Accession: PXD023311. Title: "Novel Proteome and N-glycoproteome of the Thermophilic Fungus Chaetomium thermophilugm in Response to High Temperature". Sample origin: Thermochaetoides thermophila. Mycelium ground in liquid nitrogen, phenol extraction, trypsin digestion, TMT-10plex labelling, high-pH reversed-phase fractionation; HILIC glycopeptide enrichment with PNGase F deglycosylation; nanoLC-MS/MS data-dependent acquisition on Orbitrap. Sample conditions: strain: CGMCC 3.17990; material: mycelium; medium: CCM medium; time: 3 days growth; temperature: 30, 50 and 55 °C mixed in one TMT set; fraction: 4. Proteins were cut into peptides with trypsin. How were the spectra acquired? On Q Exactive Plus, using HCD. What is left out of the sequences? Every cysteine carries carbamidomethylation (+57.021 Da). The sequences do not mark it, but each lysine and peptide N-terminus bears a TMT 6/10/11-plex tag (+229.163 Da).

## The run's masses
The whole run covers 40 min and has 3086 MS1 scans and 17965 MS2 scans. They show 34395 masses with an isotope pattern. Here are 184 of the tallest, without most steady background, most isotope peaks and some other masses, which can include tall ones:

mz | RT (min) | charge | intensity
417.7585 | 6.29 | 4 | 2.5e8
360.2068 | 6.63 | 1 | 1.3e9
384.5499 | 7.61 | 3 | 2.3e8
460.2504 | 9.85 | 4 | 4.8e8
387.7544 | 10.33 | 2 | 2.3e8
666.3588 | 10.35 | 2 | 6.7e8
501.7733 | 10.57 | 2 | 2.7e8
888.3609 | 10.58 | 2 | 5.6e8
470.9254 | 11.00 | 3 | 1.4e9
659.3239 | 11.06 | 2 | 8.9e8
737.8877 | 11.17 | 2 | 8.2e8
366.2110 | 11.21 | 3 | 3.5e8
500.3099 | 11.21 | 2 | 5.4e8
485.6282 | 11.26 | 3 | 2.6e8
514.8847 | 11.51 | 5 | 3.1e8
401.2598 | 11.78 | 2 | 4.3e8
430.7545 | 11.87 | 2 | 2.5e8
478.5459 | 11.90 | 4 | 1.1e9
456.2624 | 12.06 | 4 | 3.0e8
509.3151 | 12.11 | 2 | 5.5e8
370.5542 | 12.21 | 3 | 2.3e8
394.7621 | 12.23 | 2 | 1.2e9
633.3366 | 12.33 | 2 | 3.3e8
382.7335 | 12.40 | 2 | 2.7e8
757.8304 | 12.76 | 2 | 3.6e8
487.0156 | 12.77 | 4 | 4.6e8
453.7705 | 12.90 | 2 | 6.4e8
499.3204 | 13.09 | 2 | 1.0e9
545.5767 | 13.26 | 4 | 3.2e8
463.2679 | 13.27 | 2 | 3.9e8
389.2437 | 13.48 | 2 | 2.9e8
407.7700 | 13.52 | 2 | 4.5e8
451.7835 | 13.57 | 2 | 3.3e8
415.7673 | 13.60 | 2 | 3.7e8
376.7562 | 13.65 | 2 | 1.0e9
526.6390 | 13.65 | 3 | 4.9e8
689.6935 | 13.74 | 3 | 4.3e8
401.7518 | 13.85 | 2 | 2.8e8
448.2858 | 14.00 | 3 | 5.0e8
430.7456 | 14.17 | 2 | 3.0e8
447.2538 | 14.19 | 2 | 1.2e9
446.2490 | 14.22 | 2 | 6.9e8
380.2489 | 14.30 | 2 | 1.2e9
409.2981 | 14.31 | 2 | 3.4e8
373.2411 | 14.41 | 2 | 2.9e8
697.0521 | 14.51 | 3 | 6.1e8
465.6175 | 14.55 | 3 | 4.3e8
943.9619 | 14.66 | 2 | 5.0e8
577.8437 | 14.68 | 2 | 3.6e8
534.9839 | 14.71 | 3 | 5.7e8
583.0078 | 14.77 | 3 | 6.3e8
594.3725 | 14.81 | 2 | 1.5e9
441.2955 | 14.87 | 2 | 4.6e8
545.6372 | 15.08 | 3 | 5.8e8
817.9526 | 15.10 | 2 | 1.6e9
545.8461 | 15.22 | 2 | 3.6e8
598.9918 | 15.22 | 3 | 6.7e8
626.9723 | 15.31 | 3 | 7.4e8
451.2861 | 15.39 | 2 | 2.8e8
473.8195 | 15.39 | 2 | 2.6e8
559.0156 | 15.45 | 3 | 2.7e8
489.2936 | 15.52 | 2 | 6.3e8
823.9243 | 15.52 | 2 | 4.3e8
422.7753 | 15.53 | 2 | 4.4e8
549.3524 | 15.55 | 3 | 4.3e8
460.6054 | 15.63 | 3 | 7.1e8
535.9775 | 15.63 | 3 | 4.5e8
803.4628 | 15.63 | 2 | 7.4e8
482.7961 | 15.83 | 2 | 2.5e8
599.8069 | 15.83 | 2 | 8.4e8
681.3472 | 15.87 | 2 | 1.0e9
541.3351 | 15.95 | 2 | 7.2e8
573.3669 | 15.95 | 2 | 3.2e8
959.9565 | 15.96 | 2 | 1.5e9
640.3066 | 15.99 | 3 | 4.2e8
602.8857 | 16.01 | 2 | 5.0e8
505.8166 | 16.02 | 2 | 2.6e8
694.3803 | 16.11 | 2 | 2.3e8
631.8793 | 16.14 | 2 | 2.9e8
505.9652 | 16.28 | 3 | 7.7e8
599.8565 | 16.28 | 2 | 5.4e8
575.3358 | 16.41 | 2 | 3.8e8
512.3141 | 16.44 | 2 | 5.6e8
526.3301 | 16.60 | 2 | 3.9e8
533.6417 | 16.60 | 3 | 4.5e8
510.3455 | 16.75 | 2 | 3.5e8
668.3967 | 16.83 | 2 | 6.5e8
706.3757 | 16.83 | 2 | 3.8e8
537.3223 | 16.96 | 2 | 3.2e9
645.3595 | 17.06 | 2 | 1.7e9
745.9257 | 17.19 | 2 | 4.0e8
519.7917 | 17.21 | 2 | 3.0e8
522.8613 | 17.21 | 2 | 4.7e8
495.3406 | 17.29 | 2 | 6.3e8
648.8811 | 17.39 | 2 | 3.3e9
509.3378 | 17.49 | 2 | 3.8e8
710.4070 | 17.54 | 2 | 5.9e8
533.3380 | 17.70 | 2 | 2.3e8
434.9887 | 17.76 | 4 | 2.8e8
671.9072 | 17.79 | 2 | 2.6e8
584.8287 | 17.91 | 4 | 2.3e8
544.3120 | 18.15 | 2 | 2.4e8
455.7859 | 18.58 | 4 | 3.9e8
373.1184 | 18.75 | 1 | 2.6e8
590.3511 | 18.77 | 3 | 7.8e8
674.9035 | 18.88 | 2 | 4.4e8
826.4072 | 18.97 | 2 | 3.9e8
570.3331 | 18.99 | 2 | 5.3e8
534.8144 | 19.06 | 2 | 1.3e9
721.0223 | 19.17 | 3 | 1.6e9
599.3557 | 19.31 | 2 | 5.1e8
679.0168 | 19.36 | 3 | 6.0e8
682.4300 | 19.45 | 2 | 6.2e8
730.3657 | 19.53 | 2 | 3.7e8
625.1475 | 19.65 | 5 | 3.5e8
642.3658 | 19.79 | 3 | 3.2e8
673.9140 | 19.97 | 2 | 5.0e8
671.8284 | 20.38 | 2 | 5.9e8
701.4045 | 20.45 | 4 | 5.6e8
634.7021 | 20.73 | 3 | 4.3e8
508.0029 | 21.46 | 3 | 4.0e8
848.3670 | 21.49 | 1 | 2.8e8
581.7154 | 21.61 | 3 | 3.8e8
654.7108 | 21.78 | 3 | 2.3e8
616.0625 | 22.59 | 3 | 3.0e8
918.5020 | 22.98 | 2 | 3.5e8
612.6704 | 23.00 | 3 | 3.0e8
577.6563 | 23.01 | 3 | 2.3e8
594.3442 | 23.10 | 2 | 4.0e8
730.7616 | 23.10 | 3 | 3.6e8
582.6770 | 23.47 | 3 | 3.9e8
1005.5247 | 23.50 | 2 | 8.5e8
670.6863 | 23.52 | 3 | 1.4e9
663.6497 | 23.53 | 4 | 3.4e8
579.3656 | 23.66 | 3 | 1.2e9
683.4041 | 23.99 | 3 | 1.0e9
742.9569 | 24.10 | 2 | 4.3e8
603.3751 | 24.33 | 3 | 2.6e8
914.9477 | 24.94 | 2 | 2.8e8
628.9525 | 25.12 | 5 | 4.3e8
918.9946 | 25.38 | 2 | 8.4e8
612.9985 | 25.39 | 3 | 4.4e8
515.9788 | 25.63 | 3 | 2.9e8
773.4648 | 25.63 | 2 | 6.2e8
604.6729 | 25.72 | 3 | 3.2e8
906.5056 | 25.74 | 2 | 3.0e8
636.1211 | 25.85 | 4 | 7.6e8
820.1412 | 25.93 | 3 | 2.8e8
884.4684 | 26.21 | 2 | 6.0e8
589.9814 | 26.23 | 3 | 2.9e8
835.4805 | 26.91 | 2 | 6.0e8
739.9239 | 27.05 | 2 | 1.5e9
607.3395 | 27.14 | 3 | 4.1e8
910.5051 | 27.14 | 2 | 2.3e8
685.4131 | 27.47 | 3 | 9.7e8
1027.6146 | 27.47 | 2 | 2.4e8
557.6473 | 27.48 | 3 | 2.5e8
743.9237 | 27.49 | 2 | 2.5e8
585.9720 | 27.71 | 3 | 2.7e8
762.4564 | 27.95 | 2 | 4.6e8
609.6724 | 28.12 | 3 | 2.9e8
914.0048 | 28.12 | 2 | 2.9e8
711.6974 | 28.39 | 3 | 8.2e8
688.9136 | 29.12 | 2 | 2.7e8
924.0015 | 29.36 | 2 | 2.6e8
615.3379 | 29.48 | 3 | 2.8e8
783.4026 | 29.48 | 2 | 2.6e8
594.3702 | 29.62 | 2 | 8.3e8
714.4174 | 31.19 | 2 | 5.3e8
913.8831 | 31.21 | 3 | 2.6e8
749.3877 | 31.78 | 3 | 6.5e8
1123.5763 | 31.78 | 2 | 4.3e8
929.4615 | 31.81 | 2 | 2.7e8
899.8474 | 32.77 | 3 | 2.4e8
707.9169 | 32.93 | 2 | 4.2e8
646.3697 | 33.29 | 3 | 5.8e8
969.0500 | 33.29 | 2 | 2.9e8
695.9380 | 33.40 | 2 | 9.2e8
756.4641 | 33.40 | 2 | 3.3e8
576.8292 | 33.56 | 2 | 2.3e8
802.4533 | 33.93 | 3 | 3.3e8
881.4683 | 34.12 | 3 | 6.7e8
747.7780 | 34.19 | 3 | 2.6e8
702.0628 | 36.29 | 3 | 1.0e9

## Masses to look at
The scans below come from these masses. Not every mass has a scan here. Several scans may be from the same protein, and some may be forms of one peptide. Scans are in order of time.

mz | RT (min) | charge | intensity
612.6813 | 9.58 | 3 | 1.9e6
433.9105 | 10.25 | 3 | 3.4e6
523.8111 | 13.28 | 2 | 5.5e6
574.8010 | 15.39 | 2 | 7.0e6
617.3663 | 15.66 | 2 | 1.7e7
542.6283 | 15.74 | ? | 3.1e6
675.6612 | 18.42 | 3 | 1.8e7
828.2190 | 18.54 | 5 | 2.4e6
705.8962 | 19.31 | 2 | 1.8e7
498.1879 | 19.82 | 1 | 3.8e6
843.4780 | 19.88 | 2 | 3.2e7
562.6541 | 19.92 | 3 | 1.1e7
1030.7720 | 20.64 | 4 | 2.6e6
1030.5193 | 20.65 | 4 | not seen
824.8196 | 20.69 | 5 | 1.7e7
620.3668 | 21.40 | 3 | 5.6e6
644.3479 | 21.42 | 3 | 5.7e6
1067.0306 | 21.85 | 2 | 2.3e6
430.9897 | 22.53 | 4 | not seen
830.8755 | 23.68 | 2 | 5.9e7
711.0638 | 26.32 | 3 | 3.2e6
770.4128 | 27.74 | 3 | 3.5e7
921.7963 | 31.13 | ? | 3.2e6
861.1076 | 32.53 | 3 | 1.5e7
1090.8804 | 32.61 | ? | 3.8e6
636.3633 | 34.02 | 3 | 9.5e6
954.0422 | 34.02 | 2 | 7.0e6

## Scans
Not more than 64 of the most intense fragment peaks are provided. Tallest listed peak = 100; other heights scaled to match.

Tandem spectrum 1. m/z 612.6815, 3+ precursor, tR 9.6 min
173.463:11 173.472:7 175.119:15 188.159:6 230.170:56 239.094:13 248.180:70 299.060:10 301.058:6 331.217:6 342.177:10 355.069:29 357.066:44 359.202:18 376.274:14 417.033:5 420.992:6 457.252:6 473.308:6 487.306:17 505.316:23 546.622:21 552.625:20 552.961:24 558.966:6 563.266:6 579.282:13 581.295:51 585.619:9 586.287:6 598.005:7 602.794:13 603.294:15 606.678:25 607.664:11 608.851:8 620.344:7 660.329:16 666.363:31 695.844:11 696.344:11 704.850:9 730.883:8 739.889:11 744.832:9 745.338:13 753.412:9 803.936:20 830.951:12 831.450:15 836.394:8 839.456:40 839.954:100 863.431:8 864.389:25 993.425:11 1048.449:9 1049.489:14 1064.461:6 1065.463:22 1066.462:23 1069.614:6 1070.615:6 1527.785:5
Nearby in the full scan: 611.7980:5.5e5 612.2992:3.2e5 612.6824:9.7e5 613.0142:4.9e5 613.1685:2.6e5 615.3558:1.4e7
Marked peaks: intact tag 230.17, b8²⁺ 666.36, p-H2O³⁺ 606.68, y2 505.32, b5²⁺ 487.31, y7 1049.49, y1 376.27, y9²⁺ 753.41, y5 863.43, b7²⁺ 608.85, b9²⁺ 730.88, y3 620.34, b6-NH3 1070.62, b1 331.22
Top candidate: TVKGENEDEK (almost certain)

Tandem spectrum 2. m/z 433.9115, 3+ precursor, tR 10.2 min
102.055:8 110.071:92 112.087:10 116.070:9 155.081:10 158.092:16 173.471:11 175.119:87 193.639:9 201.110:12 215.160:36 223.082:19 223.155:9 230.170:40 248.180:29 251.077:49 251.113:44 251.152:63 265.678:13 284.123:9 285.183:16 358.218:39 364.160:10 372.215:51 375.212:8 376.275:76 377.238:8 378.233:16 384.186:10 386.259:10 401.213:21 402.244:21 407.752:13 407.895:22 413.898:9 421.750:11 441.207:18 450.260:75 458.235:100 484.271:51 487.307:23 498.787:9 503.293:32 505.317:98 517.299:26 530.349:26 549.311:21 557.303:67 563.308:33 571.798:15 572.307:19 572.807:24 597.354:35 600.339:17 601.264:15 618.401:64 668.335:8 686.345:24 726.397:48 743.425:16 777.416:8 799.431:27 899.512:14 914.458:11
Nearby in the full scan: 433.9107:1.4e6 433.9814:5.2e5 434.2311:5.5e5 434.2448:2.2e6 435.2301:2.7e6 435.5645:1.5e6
Marked peaks: y4 458.24, y1 175.12, b6²⁺ 450.26, y5 557.30, b2²⁺ 251.15, b4²⁺ 372.22, b2-NH3 484.27, b4-NH3 726.40, intact tag 230.17, b3-NH3 597.35, b8²⁺ 563.31, y7 799.43, y6 686.35, y3 401.21, y4-NH3 441.21, y1-NH3 158.09, b4 743.43, b6 899.51, y3²⁺ 201.11, y8 914.46, b5²⁺ 421.75, y3-NH3 384.19, GP internal 155.08, imm(R-NH3) 112.09, b1²⁺ 193.64, b7²⁺ 498.79, GPE internal 284.12, y6-H2O 668.34, imm(E) 102.06
Top candidate: RDIEVGPER (almost certain)

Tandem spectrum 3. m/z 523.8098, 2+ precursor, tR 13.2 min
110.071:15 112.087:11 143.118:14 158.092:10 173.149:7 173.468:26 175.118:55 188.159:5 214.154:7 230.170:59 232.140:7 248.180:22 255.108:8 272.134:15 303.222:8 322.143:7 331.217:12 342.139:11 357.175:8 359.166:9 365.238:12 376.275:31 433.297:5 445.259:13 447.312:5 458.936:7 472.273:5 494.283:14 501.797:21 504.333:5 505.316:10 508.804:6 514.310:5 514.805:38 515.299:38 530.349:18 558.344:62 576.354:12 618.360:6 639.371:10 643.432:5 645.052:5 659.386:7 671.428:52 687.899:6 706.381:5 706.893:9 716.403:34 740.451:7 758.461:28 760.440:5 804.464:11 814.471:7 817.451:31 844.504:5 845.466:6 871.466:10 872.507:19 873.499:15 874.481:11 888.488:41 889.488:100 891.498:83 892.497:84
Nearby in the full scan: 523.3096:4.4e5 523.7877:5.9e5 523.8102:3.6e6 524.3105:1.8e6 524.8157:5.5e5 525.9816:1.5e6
Marked peaks: b4 558.34, intact tag 230.17, y1 175.12, b5 671.43, p-H2O²⁺ 514.81, p-NH3²⁺ 515.30, y7 716.40, b6 758.46, b7 872.51, a4 530.35, y2-NH3 272.13, b3 445.26, b1 331.22, imm(R-NH3) 112.09, y1-NH3 158.09, y3-NH3 359.17, a1 303.22, b6-H2O 740.45, y6 659.39, a7 844.50, a5 643.43
Top candidate: TGGILSNR (almost certain)

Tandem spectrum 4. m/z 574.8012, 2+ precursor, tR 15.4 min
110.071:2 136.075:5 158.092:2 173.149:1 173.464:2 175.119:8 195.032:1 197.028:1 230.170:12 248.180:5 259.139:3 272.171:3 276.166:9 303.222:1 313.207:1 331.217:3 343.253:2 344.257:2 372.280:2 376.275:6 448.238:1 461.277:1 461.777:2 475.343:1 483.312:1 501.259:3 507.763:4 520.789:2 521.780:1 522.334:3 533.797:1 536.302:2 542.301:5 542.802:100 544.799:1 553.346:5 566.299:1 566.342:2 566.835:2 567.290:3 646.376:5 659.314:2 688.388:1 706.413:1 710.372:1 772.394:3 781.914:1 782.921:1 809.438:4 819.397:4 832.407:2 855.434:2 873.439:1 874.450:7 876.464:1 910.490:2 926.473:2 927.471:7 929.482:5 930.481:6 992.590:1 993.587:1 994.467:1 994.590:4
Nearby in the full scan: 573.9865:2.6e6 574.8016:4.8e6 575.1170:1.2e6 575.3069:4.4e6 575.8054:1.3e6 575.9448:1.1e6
Marked peaks: p-CH4SO²⁺ 542.80, intact tag 230.17, y2 276.17, y1 175.12, imm(Y) 136.08, b4-CH4SO 646.38, b5-CH4SO 809.44, y2-NH3 259.14, y6 772.39, y5 659.31, b6-CH4SO 910.49, y1-NH3 158.09, b4 710.37, b3-CH4SO 483.31, b5 873.44
Top candidate: M[Oxidation]LGYYTR (highly likely)

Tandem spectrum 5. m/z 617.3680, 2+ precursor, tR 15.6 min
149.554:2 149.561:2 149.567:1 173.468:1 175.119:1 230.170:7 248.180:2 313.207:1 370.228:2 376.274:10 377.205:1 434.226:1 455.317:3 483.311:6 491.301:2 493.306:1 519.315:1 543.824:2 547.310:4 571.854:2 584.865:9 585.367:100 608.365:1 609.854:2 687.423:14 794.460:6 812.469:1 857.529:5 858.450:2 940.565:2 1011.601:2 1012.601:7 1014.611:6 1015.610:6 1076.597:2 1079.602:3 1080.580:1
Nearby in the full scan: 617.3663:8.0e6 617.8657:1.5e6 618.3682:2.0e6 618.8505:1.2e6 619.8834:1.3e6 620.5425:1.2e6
Marked peaks: p-CH4SO²⁺ 585.37, y4 687.42, y1 376.27, intact tag 230.17, b3-CH4SO 483.31, b6-CH4SO 794.46, y6 857.53, b3 547.31, y2 491.30, b6 858.45, b2-CH4SO 370.23, a3 519.32, b1 377.21, b2 434.23, p-H2O²⁺ 608.37
Top candidate: M[Oxidation]GLPVDK (almost certain)

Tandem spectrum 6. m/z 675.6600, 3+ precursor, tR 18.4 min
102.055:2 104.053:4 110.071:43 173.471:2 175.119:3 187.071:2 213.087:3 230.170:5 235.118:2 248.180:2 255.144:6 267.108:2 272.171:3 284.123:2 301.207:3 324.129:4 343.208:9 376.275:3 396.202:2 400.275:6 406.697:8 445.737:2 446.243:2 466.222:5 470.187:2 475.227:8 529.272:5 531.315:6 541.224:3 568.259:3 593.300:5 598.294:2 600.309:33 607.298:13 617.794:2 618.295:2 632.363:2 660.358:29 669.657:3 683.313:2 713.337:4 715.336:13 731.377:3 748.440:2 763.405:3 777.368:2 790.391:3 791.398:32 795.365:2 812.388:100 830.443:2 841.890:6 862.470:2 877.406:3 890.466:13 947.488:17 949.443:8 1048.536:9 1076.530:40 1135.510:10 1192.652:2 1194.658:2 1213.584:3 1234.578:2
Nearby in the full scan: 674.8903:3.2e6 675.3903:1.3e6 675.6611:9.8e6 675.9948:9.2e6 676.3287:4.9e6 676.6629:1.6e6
Marked peaks: y8 812.39, imm(H) 110.07, b8 1076.53, y6 600.31, b5 791.40, b4 660.36, b7 947.49, b6 890.47, y7 715.34, b9²⁺ 607.30, y11 1135.51, a8 1048.54, y3 343.21, y9 949.44, y8²⁺ 406.70, y9²⁺ 475.23, b3 531.32, y2-NH3 255.14, b2 400.28, b14²⁺ 841.89, intact tag 230.17, y9-H2O²⁺ 466.22, y5 529.27, b11²⁺ 713.34, GEH internal 324.13, imm(M) 104.05, b1 301.21, y2 272.17, y1 175.12, a5 763.41, b15²⁺ 877.41, PDAGEA internal 541.22, p-H2O³⁺ 669.66, b9 1213.58, y11²⁺ 568.26, PD internal 213.09, b13²⁺ 777.37, imm(E) 102.06, y8-NH3 795.37, a4 632.36, y12 1234.58, b9-H2O²⁺ 598.29, PDAGE internal 470.19, y12²⁺ 13C 618.30, GE internal 187.07, HP internal 235.12, a6 862.47, y13²⁺ 683.31, y12²⁺ 617.79, PDA internal 284.12, EH internal 267.11
Top candidate: AVMEMVGEHPDAGEAPR (almost certain)

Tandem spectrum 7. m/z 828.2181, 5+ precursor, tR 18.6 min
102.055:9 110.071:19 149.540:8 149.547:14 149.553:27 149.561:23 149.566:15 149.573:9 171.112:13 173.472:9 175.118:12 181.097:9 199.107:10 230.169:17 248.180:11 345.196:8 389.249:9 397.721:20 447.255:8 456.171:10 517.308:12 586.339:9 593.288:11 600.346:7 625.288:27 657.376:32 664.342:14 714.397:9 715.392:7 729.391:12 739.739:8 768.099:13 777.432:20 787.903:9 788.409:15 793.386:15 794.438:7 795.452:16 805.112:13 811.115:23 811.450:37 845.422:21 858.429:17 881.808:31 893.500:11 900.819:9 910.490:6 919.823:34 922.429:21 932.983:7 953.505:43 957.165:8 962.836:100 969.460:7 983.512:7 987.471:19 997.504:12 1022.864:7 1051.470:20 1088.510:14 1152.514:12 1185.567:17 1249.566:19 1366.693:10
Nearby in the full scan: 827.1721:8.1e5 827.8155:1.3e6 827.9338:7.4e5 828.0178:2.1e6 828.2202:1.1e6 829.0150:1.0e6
Marked peaks: b24³⁺ 962.84, b19³⁺ 13C 811.45, b23³⁺ 919.82, b5 657.38, b21³⁺ 881.81, y10²⁺ 625.29, b19³⁺ 811.12, b14²⁺ 845.42, y7 922.43, b18³⁺ 777.43, y8 1051.47, b6²⁺ 397.72, y8-CH4SO 987.47, imm(H) 110.07, y10 1249.57, y7-CH4SO 858.43, y10-CH4SO 1185.57, intact tag 230.17, y6 793.39, b13²⁺ 13C 788.41, y5 664.34, GL internal 171.11, y9 1152.51, y1 175.12, y4 517.31, y6-CH4SO 729.39, y10-CH4SO²⁺ 593.29, b7 893.50, PDGGE internal 456.17, TP internal 199.11, imm(E) 102.06, TP-H2O internal 181.10, b13²⁺ 787.90, b4 586.34, y3 389.25, b22³⁺ 900.82, b7²⁺ 447.26, b17³⁺ 739.74, b1 345.20, b6 794.44, y5-CH4SO 600.35
Top candidate: DAGLAHVPSRPEDDKLGITPDGGEPTEEEM[Oxidation]QTLR selected as M+2 (almost certain)

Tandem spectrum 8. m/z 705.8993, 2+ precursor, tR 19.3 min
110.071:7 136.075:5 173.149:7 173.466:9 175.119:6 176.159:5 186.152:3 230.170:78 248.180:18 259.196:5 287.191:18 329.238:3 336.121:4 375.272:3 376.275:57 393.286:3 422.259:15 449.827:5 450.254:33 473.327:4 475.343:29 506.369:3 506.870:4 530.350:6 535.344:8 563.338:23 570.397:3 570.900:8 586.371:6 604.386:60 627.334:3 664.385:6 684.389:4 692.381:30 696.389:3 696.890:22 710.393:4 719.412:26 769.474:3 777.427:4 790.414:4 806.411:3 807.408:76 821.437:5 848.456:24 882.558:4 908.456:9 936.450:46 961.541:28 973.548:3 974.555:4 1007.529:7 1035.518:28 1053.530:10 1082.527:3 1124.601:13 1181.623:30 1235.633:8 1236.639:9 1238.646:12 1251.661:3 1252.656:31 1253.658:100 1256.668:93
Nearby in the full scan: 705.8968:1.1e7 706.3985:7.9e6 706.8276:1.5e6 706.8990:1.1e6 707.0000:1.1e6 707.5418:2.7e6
Marked peaks: intact tag 230.17, b5 807.41, y3 604.39, y1 376.28, b6 936.45, b2 450.25, b4 692.38, y2 475.34, y6 961.54, b7 1035.52, y4 719.41, y5 848.46, b3 563.34, p-H2O²⁺ 696.89, b1 287.19, a2 422.26, y7 1124.60, a6 908.46, a3 535.34, a7 1007.53, y3-H2O 586.37, a4 664.39, imm(Y) 136.08, a1 259.20
Top candidate: GYLEDEVK (almost certain)

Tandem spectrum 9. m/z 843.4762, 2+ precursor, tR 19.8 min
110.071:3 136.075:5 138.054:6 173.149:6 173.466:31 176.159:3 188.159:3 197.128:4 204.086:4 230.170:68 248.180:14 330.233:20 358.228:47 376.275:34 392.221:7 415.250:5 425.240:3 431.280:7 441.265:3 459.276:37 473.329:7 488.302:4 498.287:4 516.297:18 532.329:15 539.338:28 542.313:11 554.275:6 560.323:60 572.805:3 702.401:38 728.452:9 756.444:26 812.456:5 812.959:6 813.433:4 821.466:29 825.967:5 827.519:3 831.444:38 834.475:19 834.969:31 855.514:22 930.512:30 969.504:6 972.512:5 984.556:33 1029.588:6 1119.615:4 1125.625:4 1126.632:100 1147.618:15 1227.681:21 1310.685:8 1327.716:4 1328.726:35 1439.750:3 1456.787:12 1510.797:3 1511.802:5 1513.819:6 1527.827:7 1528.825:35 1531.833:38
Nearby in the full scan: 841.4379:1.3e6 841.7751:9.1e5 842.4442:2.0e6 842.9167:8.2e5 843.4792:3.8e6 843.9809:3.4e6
Marked peaks: y7 1126.63, intact tag 230.17, b3 560.32, b1 358.23, y4 831.44, y3 702.40, b2 459.28, y9 1328.73, y1 376.28, b7 984.56, p-NH3²⁺ 834.97, y5 930.51, y2 539.34, b5 756.44, b6 855.51, y8 1227.68, a1 330.23, p-H2O²⁺ 834.48, a3 532.33, b8 1147.62, b3-H2O 542.31, a5 728.45, b9 1310.69, a2 431.28, y6 1029.59, imm(Y) 136.08, PV internal 197.13, a8 1119.62, y4-H2O 813.43, a6 827.52, b2-H2O 441.27, PVVE internal 425.24
Top candidate: QTTPVVEYYK (almost certain)

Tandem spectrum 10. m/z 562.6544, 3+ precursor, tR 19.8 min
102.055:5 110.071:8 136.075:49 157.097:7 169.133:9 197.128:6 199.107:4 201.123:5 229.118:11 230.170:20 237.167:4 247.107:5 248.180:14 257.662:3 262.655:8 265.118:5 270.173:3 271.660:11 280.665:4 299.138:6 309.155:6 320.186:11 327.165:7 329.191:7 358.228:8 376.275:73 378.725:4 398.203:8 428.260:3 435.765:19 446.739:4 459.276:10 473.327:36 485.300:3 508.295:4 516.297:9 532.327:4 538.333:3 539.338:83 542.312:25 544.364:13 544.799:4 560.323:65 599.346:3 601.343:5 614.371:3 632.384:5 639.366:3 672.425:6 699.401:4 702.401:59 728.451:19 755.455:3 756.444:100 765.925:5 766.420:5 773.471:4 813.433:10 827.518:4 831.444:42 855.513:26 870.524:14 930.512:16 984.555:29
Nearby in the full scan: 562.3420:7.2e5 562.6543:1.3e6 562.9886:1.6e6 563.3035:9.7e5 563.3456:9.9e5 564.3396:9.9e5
Same neutral mass as scan 9, at another charge and at about the same time. Shared peaks include scan 9's b5, b6, b7, y1, y2, y3, y4 and y5.
Marked peaks: b5 756.44, y2 539.34, y1 376.28, b3 560.32, y3 702.40, imm(Y) 136.08, y4 831.44, b7 984.56, b6 855.51, b3-H2O 542.31, intact tag 230.17, a5 728.45, y5 930.51, VE internal 229.12, y4-H2O 813.43, b2 459.28, PV-CO internal 169.13, b1 358.23, PV internal 197.13, VE-CO internal 201.12, imm(E) 102.06, a6 827.52, TP internal 199.11, a3 532.33, y2²⁺ 270.17, b4-H2O 639.37
Top candidate: QTTPVVEYYK (almost certain)

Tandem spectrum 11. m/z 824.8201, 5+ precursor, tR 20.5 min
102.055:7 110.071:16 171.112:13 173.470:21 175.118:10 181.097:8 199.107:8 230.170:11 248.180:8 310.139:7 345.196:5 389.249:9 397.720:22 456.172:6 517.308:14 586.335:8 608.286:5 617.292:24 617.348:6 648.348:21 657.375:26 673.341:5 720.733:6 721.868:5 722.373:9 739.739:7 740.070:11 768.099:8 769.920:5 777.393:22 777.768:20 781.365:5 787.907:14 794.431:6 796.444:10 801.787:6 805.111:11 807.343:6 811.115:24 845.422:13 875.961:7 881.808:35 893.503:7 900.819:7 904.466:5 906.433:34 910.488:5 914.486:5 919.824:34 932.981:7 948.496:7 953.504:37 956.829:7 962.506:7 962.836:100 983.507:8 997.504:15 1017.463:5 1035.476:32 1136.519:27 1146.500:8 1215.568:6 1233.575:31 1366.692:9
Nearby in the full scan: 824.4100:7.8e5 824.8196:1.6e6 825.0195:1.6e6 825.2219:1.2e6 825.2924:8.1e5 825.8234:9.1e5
Marked peaks: b24³⁺ 962.84, b21³⁺ 881.81, y7 906.43, b23³⁺ 919.82, y8 1035.48, y10 1233.58, y9 1136.52, b5 657.38, b19³⁺ 811.12, y10²⁺ 617.29, b6²⁺ 397.72, y6 777.39, y5 648.35, imm(H) 110.07, y4 517.31, b13²⁺ 787.91, b14²⁺ 845.42, GL internal 171.11, b17³⁺ 13C 740.07, intact tag 230.17, y1 175.12, y3 389.25, TP internal 199.11, b4 586.34, TP-H2O internal 181.10, b7 893.50, b17³⁺ 739.74, imm(E) 102.06, b22³⁺ 900.82, PDGGE internal 456.17, b10²⁺ 617.35, b6 794.43, b16³⁺ 720.73, y10-H2O 1215.57, y8-H2O 1017.46, y10-H2O²⁺ 608.29, b1 345.20
Top candidate: DAGLAHVPSRPEDDKLGITPDGGEPTEEEMQTLR selected as M+1 (almost certain)

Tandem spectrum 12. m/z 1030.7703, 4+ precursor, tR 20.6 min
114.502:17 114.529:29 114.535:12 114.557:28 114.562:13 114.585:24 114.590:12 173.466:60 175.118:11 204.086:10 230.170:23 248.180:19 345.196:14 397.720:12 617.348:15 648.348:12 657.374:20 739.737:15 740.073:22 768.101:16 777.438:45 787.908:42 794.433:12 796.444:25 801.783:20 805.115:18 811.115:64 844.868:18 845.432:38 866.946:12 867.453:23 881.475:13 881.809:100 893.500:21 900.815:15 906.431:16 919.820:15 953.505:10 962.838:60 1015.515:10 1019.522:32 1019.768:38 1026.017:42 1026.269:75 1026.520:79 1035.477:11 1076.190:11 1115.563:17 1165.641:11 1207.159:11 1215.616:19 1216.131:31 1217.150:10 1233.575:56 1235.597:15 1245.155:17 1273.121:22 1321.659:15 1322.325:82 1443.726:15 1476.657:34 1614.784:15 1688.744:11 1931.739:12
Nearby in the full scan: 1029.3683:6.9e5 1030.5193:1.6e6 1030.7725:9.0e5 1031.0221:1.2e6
Marked peaks: b21³⁺ 881.81, p-NH3⁴⁺ 13C 1026.52, p-NH3⁴⁺ 1026.27, b19³⁺ 811.12, b24³⁺ 962.84, y10 1233.58, b18³⁺ 777.44, p-H2O⁴⁺ 1026.02, b13²⁺ 787.91, y13 1476.66, intact tag 230.17, y21²⁺ 1273.12, b17³⁺ 13C 740.07, b7 893.50, b5 657.37, y20²⁺ 1215.62, y15²⁺ 844.87, y7 906.43, b23³⁺ 919.82, b10²⁺ 617.35, b22³⁺ 900.82, b17³⁺ 739.74, b1 345.20, b6 794.43, y5 648.35, b6²⁺ 397.72, y27³⁺ 1076.19, y15 1688.74, b19-H2O²⁺ 1207.16, y1 175.12, b18²⁺ 1165.64, y8 1035.48
Top candidate: DAGLAHVPSRPEDDKLGITPDGGEPTEEEMQTLR selected as M+1 (almost certain)

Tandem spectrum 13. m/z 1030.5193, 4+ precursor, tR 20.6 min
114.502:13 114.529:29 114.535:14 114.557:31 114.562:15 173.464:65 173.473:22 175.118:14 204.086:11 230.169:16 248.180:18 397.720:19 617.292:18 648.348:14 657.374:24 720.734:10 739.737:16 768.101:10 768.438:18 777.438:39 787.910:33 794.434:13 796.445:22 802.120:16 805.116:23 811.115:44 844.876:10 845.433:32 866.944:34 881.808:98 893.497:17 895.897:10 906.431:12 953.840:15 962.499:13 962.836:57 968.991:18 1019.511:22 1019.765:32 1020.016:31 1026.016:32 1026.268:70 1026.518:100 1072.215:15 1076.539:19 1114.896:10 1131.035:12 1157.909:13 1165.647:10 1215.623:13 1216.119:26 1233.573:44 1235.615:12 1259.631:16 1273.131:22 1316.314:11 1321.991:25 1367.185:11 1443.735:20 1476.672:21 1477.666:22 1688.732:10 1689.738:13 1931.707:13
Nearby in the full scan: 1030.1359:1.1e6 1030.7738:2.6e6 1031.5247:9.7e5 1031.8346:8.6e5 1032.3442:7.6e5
Marked peaks: p-NH3⁴⁺ 13C 1026.52, b21³⁺ 881.81, p-NH3⁴⁺ 1026.27, b24³⁺ 962.84, y10 1233.57, b19³⁺ 811.12, b18³⁺ 777.44, b13²⁺ 787.91, b14²⁺ 845.43, p-H2O⁴⁺ 1026.02, y20²⁺ 13C 1216.12, b5 657.37, y13 13C 1477.67, y21²⁺ 1273.13, y13 1476.67, b24²⁺ 1443.74, b6²⁺ 397.72, y10²⁺ 617.29, b7 893.50, b17³⁺ 739.74, intact tag 230.17, y5 648.35, y1 175.12, b29³⁺ 1157.91, b6 794.43, y20²⁺ 1215.62, y15 13C 1689.74, y7 906.43, b18²⁺ 1165.65, b28³⁺ 1114.90, y15²⁺ 844.88, y15 1688.73, b16³⁺ 720.73
Top candidate: DAGLAHVPSRPEDDKLGITPDGGEPTEEEMQTLR (highly likely)

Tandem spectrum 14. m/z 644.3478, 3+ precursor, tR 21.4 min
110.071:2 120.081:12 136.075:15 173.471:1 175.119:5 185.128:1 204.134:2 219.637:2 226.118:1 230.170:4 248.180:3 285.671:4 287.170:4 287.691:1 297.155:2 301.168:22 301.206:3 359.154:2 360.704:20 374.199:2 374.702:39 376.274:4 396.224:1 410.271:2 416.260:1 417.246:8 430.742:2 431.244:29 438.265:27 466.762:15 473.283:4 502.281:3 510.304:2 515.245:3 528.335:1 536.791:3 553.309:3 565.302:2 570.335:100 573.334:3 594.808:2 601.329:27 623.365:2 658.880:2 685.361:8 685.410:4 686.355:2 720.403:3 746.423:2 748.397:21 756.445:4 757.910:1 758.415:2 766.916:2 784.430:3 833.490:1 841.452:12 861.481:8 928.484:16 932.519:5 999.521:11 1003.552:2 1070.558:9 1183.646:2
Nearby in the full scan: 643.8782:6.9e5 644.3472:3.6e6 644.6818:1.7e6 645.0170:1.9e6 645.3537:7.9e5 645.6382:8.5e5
Marked peaks: y6 570.34, b4²⁺ 374.70, b5²⁺ 431.24, b2 438.27, b3 601.33, b3²⁺ 301.17, b4 748.40, y10 928.48, b6²⁺ 466.76, imm(Y) 136.08, imm(F) 120.08, y9 841.45, y11 999.52, y12 1070.56, b5 861.48, y7 685.36, y1 175.12, b6 932.52, y5 473.28, intact tag 230.17, y6²⁺ 285.67, a3 573.33, y6-NH3 553.31, b7²⁺ 502.28, y8 784.43, a4 720.40, b1 301.21, b8-H2O²⁺ 536.79, PGAA internal 297.16, y13 1183.65, a2 410.27, b7 1003.55, b2²⁺ 219.64, b9-H2O²⁺ 565.30, imm(H) 110.07, SGVD internal 359.15, LA internal 185.13, a5 833.49, PGAAV internal 396.22, y4 416.26, PGA internal 226.12
Top candidate: AHYFLAASGVDPGAAVR (almost certain)

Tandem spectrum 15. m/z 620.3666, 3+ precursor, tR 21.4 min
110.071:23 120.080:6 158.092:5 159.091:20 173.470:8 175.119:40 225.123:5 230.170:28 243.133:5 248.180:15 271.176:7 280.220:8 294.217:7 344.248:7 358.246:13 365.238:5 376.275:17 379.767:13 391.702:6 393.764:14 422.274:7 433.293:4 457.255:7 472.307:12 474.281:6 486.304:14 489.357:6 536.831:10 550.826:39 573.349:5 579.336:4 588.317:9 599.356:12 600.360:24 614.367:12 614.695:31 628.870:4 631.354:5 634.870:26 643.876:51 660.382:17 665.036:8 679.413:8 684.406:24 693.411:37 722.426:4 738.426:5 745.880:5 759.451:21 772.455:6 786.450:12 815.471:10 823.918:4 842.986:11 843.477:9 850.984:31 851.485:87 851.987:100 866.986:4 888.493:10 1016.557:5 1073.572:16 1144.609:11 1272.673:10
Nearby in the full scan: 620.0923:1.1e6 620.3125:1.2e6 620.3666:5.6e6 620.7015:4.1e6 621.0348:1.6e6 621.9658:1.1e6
Marked peaks: b8²⁺ 643.88, y1 175.12, b6²⁺ 550.83, b9²⁺ 693.41, p-NH3³⁺ 614.70, intact tag 230.17, b8-H2O²⁺ 634.87, b7²⁺ 600.36, b9-H2O²⁺ 684.41, y6 759.45, imm(W) 159.09, y5 660.38, y9 1073.57, b5²⁺ 486.30, b3²⁺ 393.76, b2²⁺ 358.25, p-H2O³⁺ 614.37, b10²⁺ 786.45, b11²⁺ 842.99, y10 1144.61, y7 888.49, y11 1272.67, b4²⁺ 422.27, y2-NH3 271.18, y3-NH3 457.26, b1²⁺ 294.22, y3 474.28, y4 573.35, y8 1016.56, y1-NH3 158.09
Top candidate: KQAGQEVSVWLR (almost certain)

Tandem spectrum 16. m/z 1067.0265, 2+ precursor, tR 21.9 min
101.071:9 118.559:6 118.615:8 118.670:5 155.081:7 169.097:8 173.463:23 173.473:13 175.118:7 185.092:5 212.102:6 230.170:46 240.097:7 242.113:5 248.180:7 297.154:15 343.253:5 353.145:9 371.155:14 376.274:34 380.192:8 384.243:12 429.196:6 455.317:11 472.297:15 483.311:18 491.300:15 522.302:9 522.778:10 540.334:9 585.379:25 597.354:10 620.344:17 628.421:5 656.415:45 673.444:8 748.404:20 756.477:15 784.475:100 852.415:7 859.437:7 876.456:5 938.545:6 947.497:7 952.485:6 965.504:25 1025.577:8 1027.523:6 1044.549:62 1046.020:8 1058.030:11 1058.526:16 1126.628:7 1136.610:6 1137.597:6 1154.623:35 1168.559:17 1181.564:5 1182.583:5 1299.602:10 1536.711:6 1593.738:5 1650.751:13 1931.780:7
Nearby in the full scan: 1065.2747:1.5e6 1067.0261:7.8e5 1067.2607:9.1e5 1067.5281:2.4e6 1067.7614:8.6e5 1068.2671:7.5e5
Marked peaks: intact tag 230.17, y9 965.50, b3 483.31, b10 1168.56, p-NH3²⁺ 1058.53, y16 1650.75, b2 384.24, p-H2O²⁺ 1058.03, a3 455.32, b5 597.35, b4 540.33, y4 522.30, y1 175.12, y8 852.42, y9-H2O 947.50, y14 1536.71, b8 952.49, GGP internal 212.10, y11 1181.56, y15 1593.74
Top candidate: PGVGGPEETDISGGEVFTR (highly likely)

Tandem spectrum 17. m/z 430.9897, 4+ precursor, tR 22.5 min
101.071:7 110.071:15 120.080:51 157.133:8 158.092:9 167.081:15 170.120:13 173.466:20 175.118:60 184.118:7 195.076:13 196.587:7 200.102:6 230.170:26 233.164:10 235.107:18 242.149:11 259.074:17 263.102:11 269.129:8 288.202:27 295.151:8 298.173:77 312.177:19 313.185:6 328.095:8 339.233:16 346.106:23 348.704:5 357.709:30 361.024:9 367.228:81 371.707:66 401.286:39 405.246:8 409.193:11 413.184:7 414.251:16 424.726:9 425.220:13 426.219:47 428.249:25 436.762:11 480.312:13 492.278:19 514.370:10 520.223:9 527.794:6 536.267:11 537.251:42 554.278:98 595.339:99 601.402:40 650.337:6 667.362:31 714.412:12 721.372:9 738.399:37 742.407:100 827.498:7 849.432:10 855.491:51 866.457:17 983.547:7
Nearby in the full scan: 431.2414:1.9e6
Marked peaks: b4 742.41, b3 595.34, y4 554.28, b1 367.23, b3²⁺ 298.17, b4²⁺ 371.71, y1 175.12, b5 855.49, imm(F) 120.08, y3 426.22, y4-NH3 537.25, y6 738.40, y5 667.36, intact tag 230.17, b5²⁺ 428.25, b6²⁺ 492.28, y2 312.18, DF-CO internal 235.11, y7 866.46, a1 339.23, imm(H) 110.07, b2 480.31, y7-NH3²⁺ 425.22, a4 714.41, y3-NH3 409.19, DF internal 263.10, y4-H2O 536.27, LQ internal 242.15, y7-NH3 849.43, y1-NH3 158.09, y6-NH3 721.37, y2-NH3 295.15, y4-NH3²⁺ 269.13, imm(Q) 101.07, b1²⁺ 184.12, a5 827.50, b6 983.55, LQA internal 313.19, QA internal 200.10, b7²⁺ 527.79, y5-NH3 650.34
Top candidate: HIDFLQAIQNHR (almost certain)

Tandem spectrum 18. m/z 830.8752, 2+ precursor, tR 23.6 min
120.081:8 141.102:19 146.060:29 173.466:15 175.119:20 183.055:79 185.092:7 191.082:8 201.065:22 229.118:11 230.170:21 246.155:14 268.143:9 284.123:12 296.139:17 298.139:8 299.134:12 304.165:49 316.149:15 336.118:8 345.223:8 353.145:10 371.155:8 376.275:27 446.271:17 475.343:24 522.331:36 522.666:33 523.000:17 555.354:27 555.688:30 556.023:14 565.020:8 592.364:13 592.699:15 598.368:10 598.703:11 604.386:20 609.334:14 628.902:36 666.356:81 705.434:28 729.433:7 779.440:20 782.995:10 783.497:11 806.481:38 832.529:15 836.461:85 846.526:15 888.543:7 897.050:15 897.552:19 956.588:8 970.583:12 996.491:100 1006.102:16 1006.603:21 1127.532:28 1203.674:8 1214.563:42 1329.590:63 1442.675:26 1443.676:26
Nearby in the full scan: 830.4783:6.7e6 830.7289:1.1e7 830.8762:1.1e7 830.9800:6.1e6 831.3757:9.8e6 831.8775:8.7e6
Marked peaks: no assignments
Top candidate: no confident match

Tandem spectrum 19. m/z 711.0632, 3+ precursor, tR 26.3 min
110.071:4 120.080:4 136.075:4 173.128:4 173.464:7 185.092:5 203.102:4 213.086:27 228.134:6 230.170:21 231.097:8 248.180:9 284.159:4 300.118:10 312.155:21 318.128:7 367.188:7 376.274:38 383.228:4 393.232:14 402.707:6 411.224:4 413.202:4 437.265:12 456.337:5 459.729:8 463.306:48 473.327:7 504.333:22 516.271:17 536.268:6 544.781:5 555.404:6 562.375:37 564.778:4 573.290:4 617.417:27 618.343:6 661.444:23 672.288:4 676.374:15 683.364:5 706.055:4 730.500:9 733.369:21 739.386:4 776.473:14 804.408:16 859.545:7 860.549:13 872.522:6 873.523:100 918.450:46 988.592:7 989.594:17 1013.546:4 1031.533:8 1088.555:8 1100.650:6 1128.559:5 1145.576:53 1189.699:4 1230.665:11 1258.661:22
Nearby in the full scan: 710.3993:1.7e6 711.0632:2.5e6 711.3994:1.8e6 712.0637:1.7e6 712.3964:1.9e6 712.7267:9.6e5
Marked peaks: y6 873.52, b9 1145.58, y2 463.31, b6 918.45, y1 376.27, y3 562.38, PD internal 213.09, y4 661.44, b10 1258.66, intact tag 230.17, PDV internal 312.16, b4 733.37, b5 804.41, y5 776.47, b1 393.23, y6²⁺ 437.27, a10 1230.67, b7 1031.53, b8 1088.56, b3 618.34, y9 1100.65, NL internal 228.13, b9-NH3 1128.56, PD-CO internal 185.09, PDVV internal 411.22, imm(Y) 136.08
Top candidate: YPQDANLGGLPDVVSK (almost certain)

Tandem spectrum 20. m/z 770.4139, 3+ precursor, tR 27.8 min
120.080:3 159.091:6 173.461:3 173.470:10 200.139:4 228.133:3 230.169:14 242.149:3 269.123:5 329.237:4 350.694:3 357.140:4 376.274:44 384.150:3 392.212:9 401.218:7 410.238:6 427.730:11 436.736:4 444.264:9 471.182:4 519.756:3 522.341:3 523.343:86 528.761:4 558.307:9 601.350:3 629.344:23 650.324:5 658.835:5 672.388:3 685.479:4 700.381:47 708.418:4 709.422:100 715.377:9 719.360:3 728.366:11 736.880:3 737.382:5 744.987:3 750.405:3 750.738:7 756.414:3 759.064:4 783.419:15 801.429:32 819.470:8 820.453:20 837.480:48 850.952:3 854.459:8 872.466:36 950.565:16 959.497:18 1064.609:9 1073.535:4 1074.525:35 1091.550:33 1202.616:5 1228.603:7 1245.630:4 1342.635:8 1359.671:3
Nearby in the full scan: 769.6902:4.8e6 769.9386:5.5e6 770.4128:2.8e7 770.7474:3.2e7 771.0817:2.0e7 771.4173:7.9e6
Marked peaks: y1 376.27, intact tag 230.17, b6²⁺ 427.73, b6 854.46, b8²⁺ 528.76, b1 329.24, b8-H2O²⁺ 519.76
Top candidate: VEHASTSDRYPMTNIK selected as M+2 (about even)

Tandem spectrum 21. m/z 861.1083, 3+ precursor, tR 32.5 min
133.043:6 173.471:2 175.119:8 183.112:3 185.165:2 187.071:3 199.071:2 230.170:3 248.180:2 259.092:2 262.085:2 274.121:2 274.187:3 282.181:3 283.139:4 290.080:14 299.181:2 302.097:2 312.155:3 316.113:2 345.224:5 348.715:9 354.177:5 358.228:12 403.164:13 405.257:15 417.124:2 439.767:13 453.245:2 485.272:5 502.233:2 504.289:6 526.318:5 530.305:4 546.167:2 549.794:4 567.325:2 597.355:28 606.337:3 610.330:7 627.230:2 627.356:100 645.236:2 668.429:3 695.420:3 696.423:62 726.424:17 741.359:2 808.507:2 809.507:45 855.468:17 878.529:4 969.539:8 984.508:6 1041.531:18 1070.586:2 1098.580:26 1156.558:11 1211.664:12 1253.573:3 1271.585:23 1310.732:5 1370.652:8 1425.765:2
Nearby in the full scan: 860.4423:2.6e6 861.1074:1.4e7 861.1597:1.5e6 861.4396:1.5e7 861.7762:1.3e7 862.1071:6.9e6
Marked peaks: y6 627.36, b5 696.42, b6 809.51, b4 597.36, b8 1098.58, y12 1271.59, y10 1041.53, y8 855.47, y7 726.42, CE internal 290.08, ICE internal 403.16, b1 358.23, b9 1211.66, y11 1156.56, b7 969.54, y1 175.12, y13 1370.65, y6-NH3 610.33, imm(C(cam)) 133.04, y9 984.51, b10 1310.73, b3 526.32, y3 345.22, PGQA internal 354.18, PGQ internal 283.14, y5 530.31, intact tag 230.17, a5 668.43, y12-H2O 1253.57, GE internal 187.07, y2 274.19, PGQAV internal 453.25, EE internal 259.09, VICE internal 502.23, GEE internal 316.11, DGE internal 302.10, IC internal 274.12, a8 1070.59, DDGE internal 417.12, b11 1425.77, CE-CO internal 262.09
Top candidate: QPAAVICELVDDGEEVPGQAVR (almost certain)

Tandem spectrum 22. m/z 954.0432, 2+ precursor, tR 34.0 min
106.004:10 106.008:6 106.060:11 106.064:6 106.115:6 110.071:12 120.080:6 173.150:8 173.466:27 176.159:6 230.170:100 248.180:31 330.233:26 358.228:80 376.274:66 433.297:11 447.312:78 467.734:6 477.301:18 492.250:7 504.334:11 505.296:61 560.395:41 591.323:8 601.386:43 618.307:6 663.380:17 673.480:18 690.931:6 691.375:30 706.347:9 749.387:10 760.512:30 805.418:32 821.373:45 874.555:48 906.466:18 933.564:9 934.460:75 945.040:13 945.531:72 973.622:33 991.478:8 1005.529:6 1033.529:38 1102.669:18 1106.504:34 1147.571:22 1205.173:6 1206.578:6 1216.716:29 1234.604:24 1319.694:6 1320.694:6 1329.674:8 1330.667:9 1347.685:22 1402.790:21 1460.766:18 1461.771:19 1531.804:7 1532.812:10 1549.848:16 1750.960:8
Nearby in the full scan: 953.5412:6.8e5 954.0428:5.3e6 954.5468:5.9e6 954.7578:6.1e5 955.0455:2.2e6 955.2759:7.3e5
Marked peaks: intact tag 230.17, b1 358.23, y2 447.31, b5 934.46, p-NH3²⁺ 945.53, y1 376.27, b2 505.30, y6 874.56, y3 560.40, b6 1033.53, y7 973.62, b4 805.42, b3 691.38, y5 760.51, y9 1216.72, a1 330.23, b8 1234.60, b7 1147.57, b9 1347.69, y10 1402.79, b10 13C 1461.77, a2 477.30, b10 1460.77, y8 1102.67, a5 906.47, y4 673.48, a3 663.38, y11 1549.85, p-H2O²⁺ 945.04, b11 13C 1532.81, b9-NH3 1330.67, b9-H2O 1329.67, b11 1531.80, imm(F) 120.08, a9 13C 1320.69, a9 1319.69, a6 1005.53
Top candidate: QFWNEVNSLIAK (almost certain)

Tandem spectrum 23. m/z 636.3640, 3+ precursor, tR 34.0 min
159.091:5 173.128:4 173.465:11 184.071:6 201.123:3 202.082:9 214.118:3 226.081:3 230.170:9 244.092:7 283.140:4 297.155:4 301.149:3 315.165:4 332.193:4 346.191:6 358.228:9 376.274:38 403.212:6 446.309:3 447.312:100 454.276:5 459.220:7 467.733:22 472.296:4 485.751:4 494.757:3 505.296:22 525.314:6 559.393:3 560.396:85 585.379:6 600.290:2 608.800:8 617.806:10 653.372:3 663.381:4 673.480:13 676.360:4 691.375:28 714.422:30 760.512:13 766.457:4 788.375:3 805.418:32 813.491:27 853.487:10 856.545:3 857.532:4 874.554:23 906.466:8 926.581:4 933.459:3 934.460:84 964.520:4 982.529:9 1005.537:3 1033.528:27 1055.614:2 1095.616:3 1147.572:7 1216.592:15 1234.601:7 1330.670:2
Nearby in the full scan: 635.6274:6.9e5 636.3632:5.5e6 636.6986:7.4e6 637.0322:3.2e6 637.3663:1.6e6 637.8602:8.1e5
Same neutral mass as scan 22, at another charge and at about the same time. The peaks in common include scan 22's b7, b8, y1, y2, y3, y4, y5 and y6.
Marked peaks: y2 447.31, y3 560.40, b5 934.46, y1 376.27, b4 805.42, b3 691.38, b6 1033.53, y6 874.55, b2 505.30, b8-H2O 1216.59, y5 760.51, y4 673.48, b1 358.23, intact tag 230.17, NS internal 202.08, a5 906.47, b8 1234.60, NE internal 244.09, b7 1147.57, NS-H2O internal 184.07, imm(W) 159.09, y6-NH3 857.53, VNS-H2O internal 283.14, NSL-H2O internal 297.16, NSL internal 315.17, SL-CO internal 173.13, a3 663.38, a6 1005.54, SL internal 201.12, VN internal 214.12, y6-H2O 856.55, VNS internal 301.15, NE-H2O internal 226.08, b9-NH3 1330.67
Top candidate: QFWNEVNSLIAK (almost certain)

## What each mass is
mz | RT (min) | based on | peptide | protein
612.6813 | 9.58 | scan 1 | TVKGENEDEK | Zn(2)-C6 fungal-type domain-containing protein (G0SA88)
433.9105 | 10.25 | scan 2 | RDIEVGPER | Putative chromatin structure remodeling complex protein (G0S882)
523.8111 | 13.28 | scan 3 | TGGILSNR | Zn(2)-C6 fungal-type domain-containing protein (G0SA88)
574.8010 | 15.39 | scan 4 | M[Oxidation]LGYYTR | NIC96
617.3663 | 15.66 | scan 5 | M[Oxidation]GLPVDK | Threonine synthase (G0RZ80)
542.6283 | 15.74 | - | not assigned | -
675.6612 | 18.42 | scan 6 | AVMEMVGEHPDAGEAPR | NIC96
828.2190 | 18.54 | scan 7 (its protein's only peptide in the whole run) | DAGLAHVPSRPEDDKLGITPDGGEPTEEEM[Oxidation]QTLR selected as M+2 | Peptide transporter-like protein (G0SE47) (rests on one peptide)
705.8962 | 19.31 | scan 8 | GYLEDEVK | ADK1
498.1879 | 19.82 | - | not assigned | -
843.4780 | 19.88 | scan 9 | QTTPVVEYYK | ADK1
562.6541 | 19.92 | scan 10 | QTTPVVEYYK | ADK1
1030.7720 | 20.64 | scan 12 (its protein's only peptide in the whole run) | DAGLAHVPSRPEDDKLGITPDGGEPTEEEMQTLR selected as M+1 | Peptide transporter-like protein (G0SE47) (rests on one peptide)
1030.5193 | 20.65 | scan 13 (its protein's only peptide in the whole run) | DAGLAHVPSRPEDDKLGITPDGGEPTEEEMQTLR | Peptide transporter-like protein (G0SE47) (rests on one peptide)
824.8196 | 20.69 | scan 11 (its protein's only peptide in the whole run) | DAGLAHVPSRPEDDKLGITPDGGEPTEEEMQTLR selected as M+1 | Peptide transporter-like protein (G0SE47) (rests on one peptide)
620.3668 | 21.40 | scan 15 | KQAGQEVSVWLR | Threonine synthase (G0RZ80)
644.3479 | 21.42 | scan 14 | AHYFLAASGVDPGAAVR | NIC96
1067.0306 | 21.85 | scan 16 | PGVGGPEETDISGGEVFTR | Putative chromatin structure remodeling complex protein (G0S882)
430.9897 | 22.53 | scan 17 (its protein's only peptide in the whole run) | HIDFLQAIQNHR | WD40 repeat-containing protein (G0SHD8) (rests on one peptide)
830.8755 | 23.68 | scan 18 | not assigned | -
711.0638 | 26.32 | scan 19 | YPQDANLGGLPDVVSK | NIC96
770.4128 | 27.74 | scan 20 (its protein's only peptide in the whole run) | VEHASTSDRYPMTNIK selected as M+2 (only a guess) | WD40 repeat-containing protein (G0SHD8), if the peptide is right (rests on one peptide)
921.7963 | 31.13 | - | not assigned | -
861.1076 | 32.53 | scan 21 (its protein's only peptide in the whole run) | QPAAVICELVDDGEEVPGQAVR | 3,4-dihydroxy-2-butanone 4-phosphate synthase (G0S8Y7) (rests on one peptide)
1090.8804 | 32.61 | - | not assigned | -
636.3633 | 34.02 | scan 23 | QFWNEVNSLIAK | NIC96
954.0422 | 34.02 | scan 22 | QFWNEVNSLIAK | NIC96

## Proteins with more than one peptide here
- Scans 1 and 3: 2 peptides of Zn(2)-C6 fungal-type domain-containing protein (CTHT_0041390, G0SA88, Chaetomium thermophilum). These scans cover residues 38-47 and 631-638 of its 692 residues.
- Scans 2 and 16: 2 peptides of Putative chromatin structure remodeling complex protein (CTHT_0037900, G0S882, Chaetomium thermophilum). These scans cover residues 200-218 and 488-496 of its 819 residues.
- Scans 4, 6, 14, 19, 22 and 23: 5 peptides of Nucleoporin NIC96 (NIC96, G0S024, Chaetomium thermophilum). These scans cover residues 191-207, 446-462, 498-525 and 778-784 of its 1112 residues.
- Scans 5 and 15: 2 peptides of Threonine synthase (CTHT_0002020, G0RZ80, Chaetomium thermophilum). These scans cover residues 305-311 and 383-394 of its 541 residues.
- Scans 8, 9 and 10: 2 peptides of Adenylate kinase (ADK1, G0RY15, Chaetomium thermophilum). These scans cover residues 2-9 and 222-231 of its 274 residues.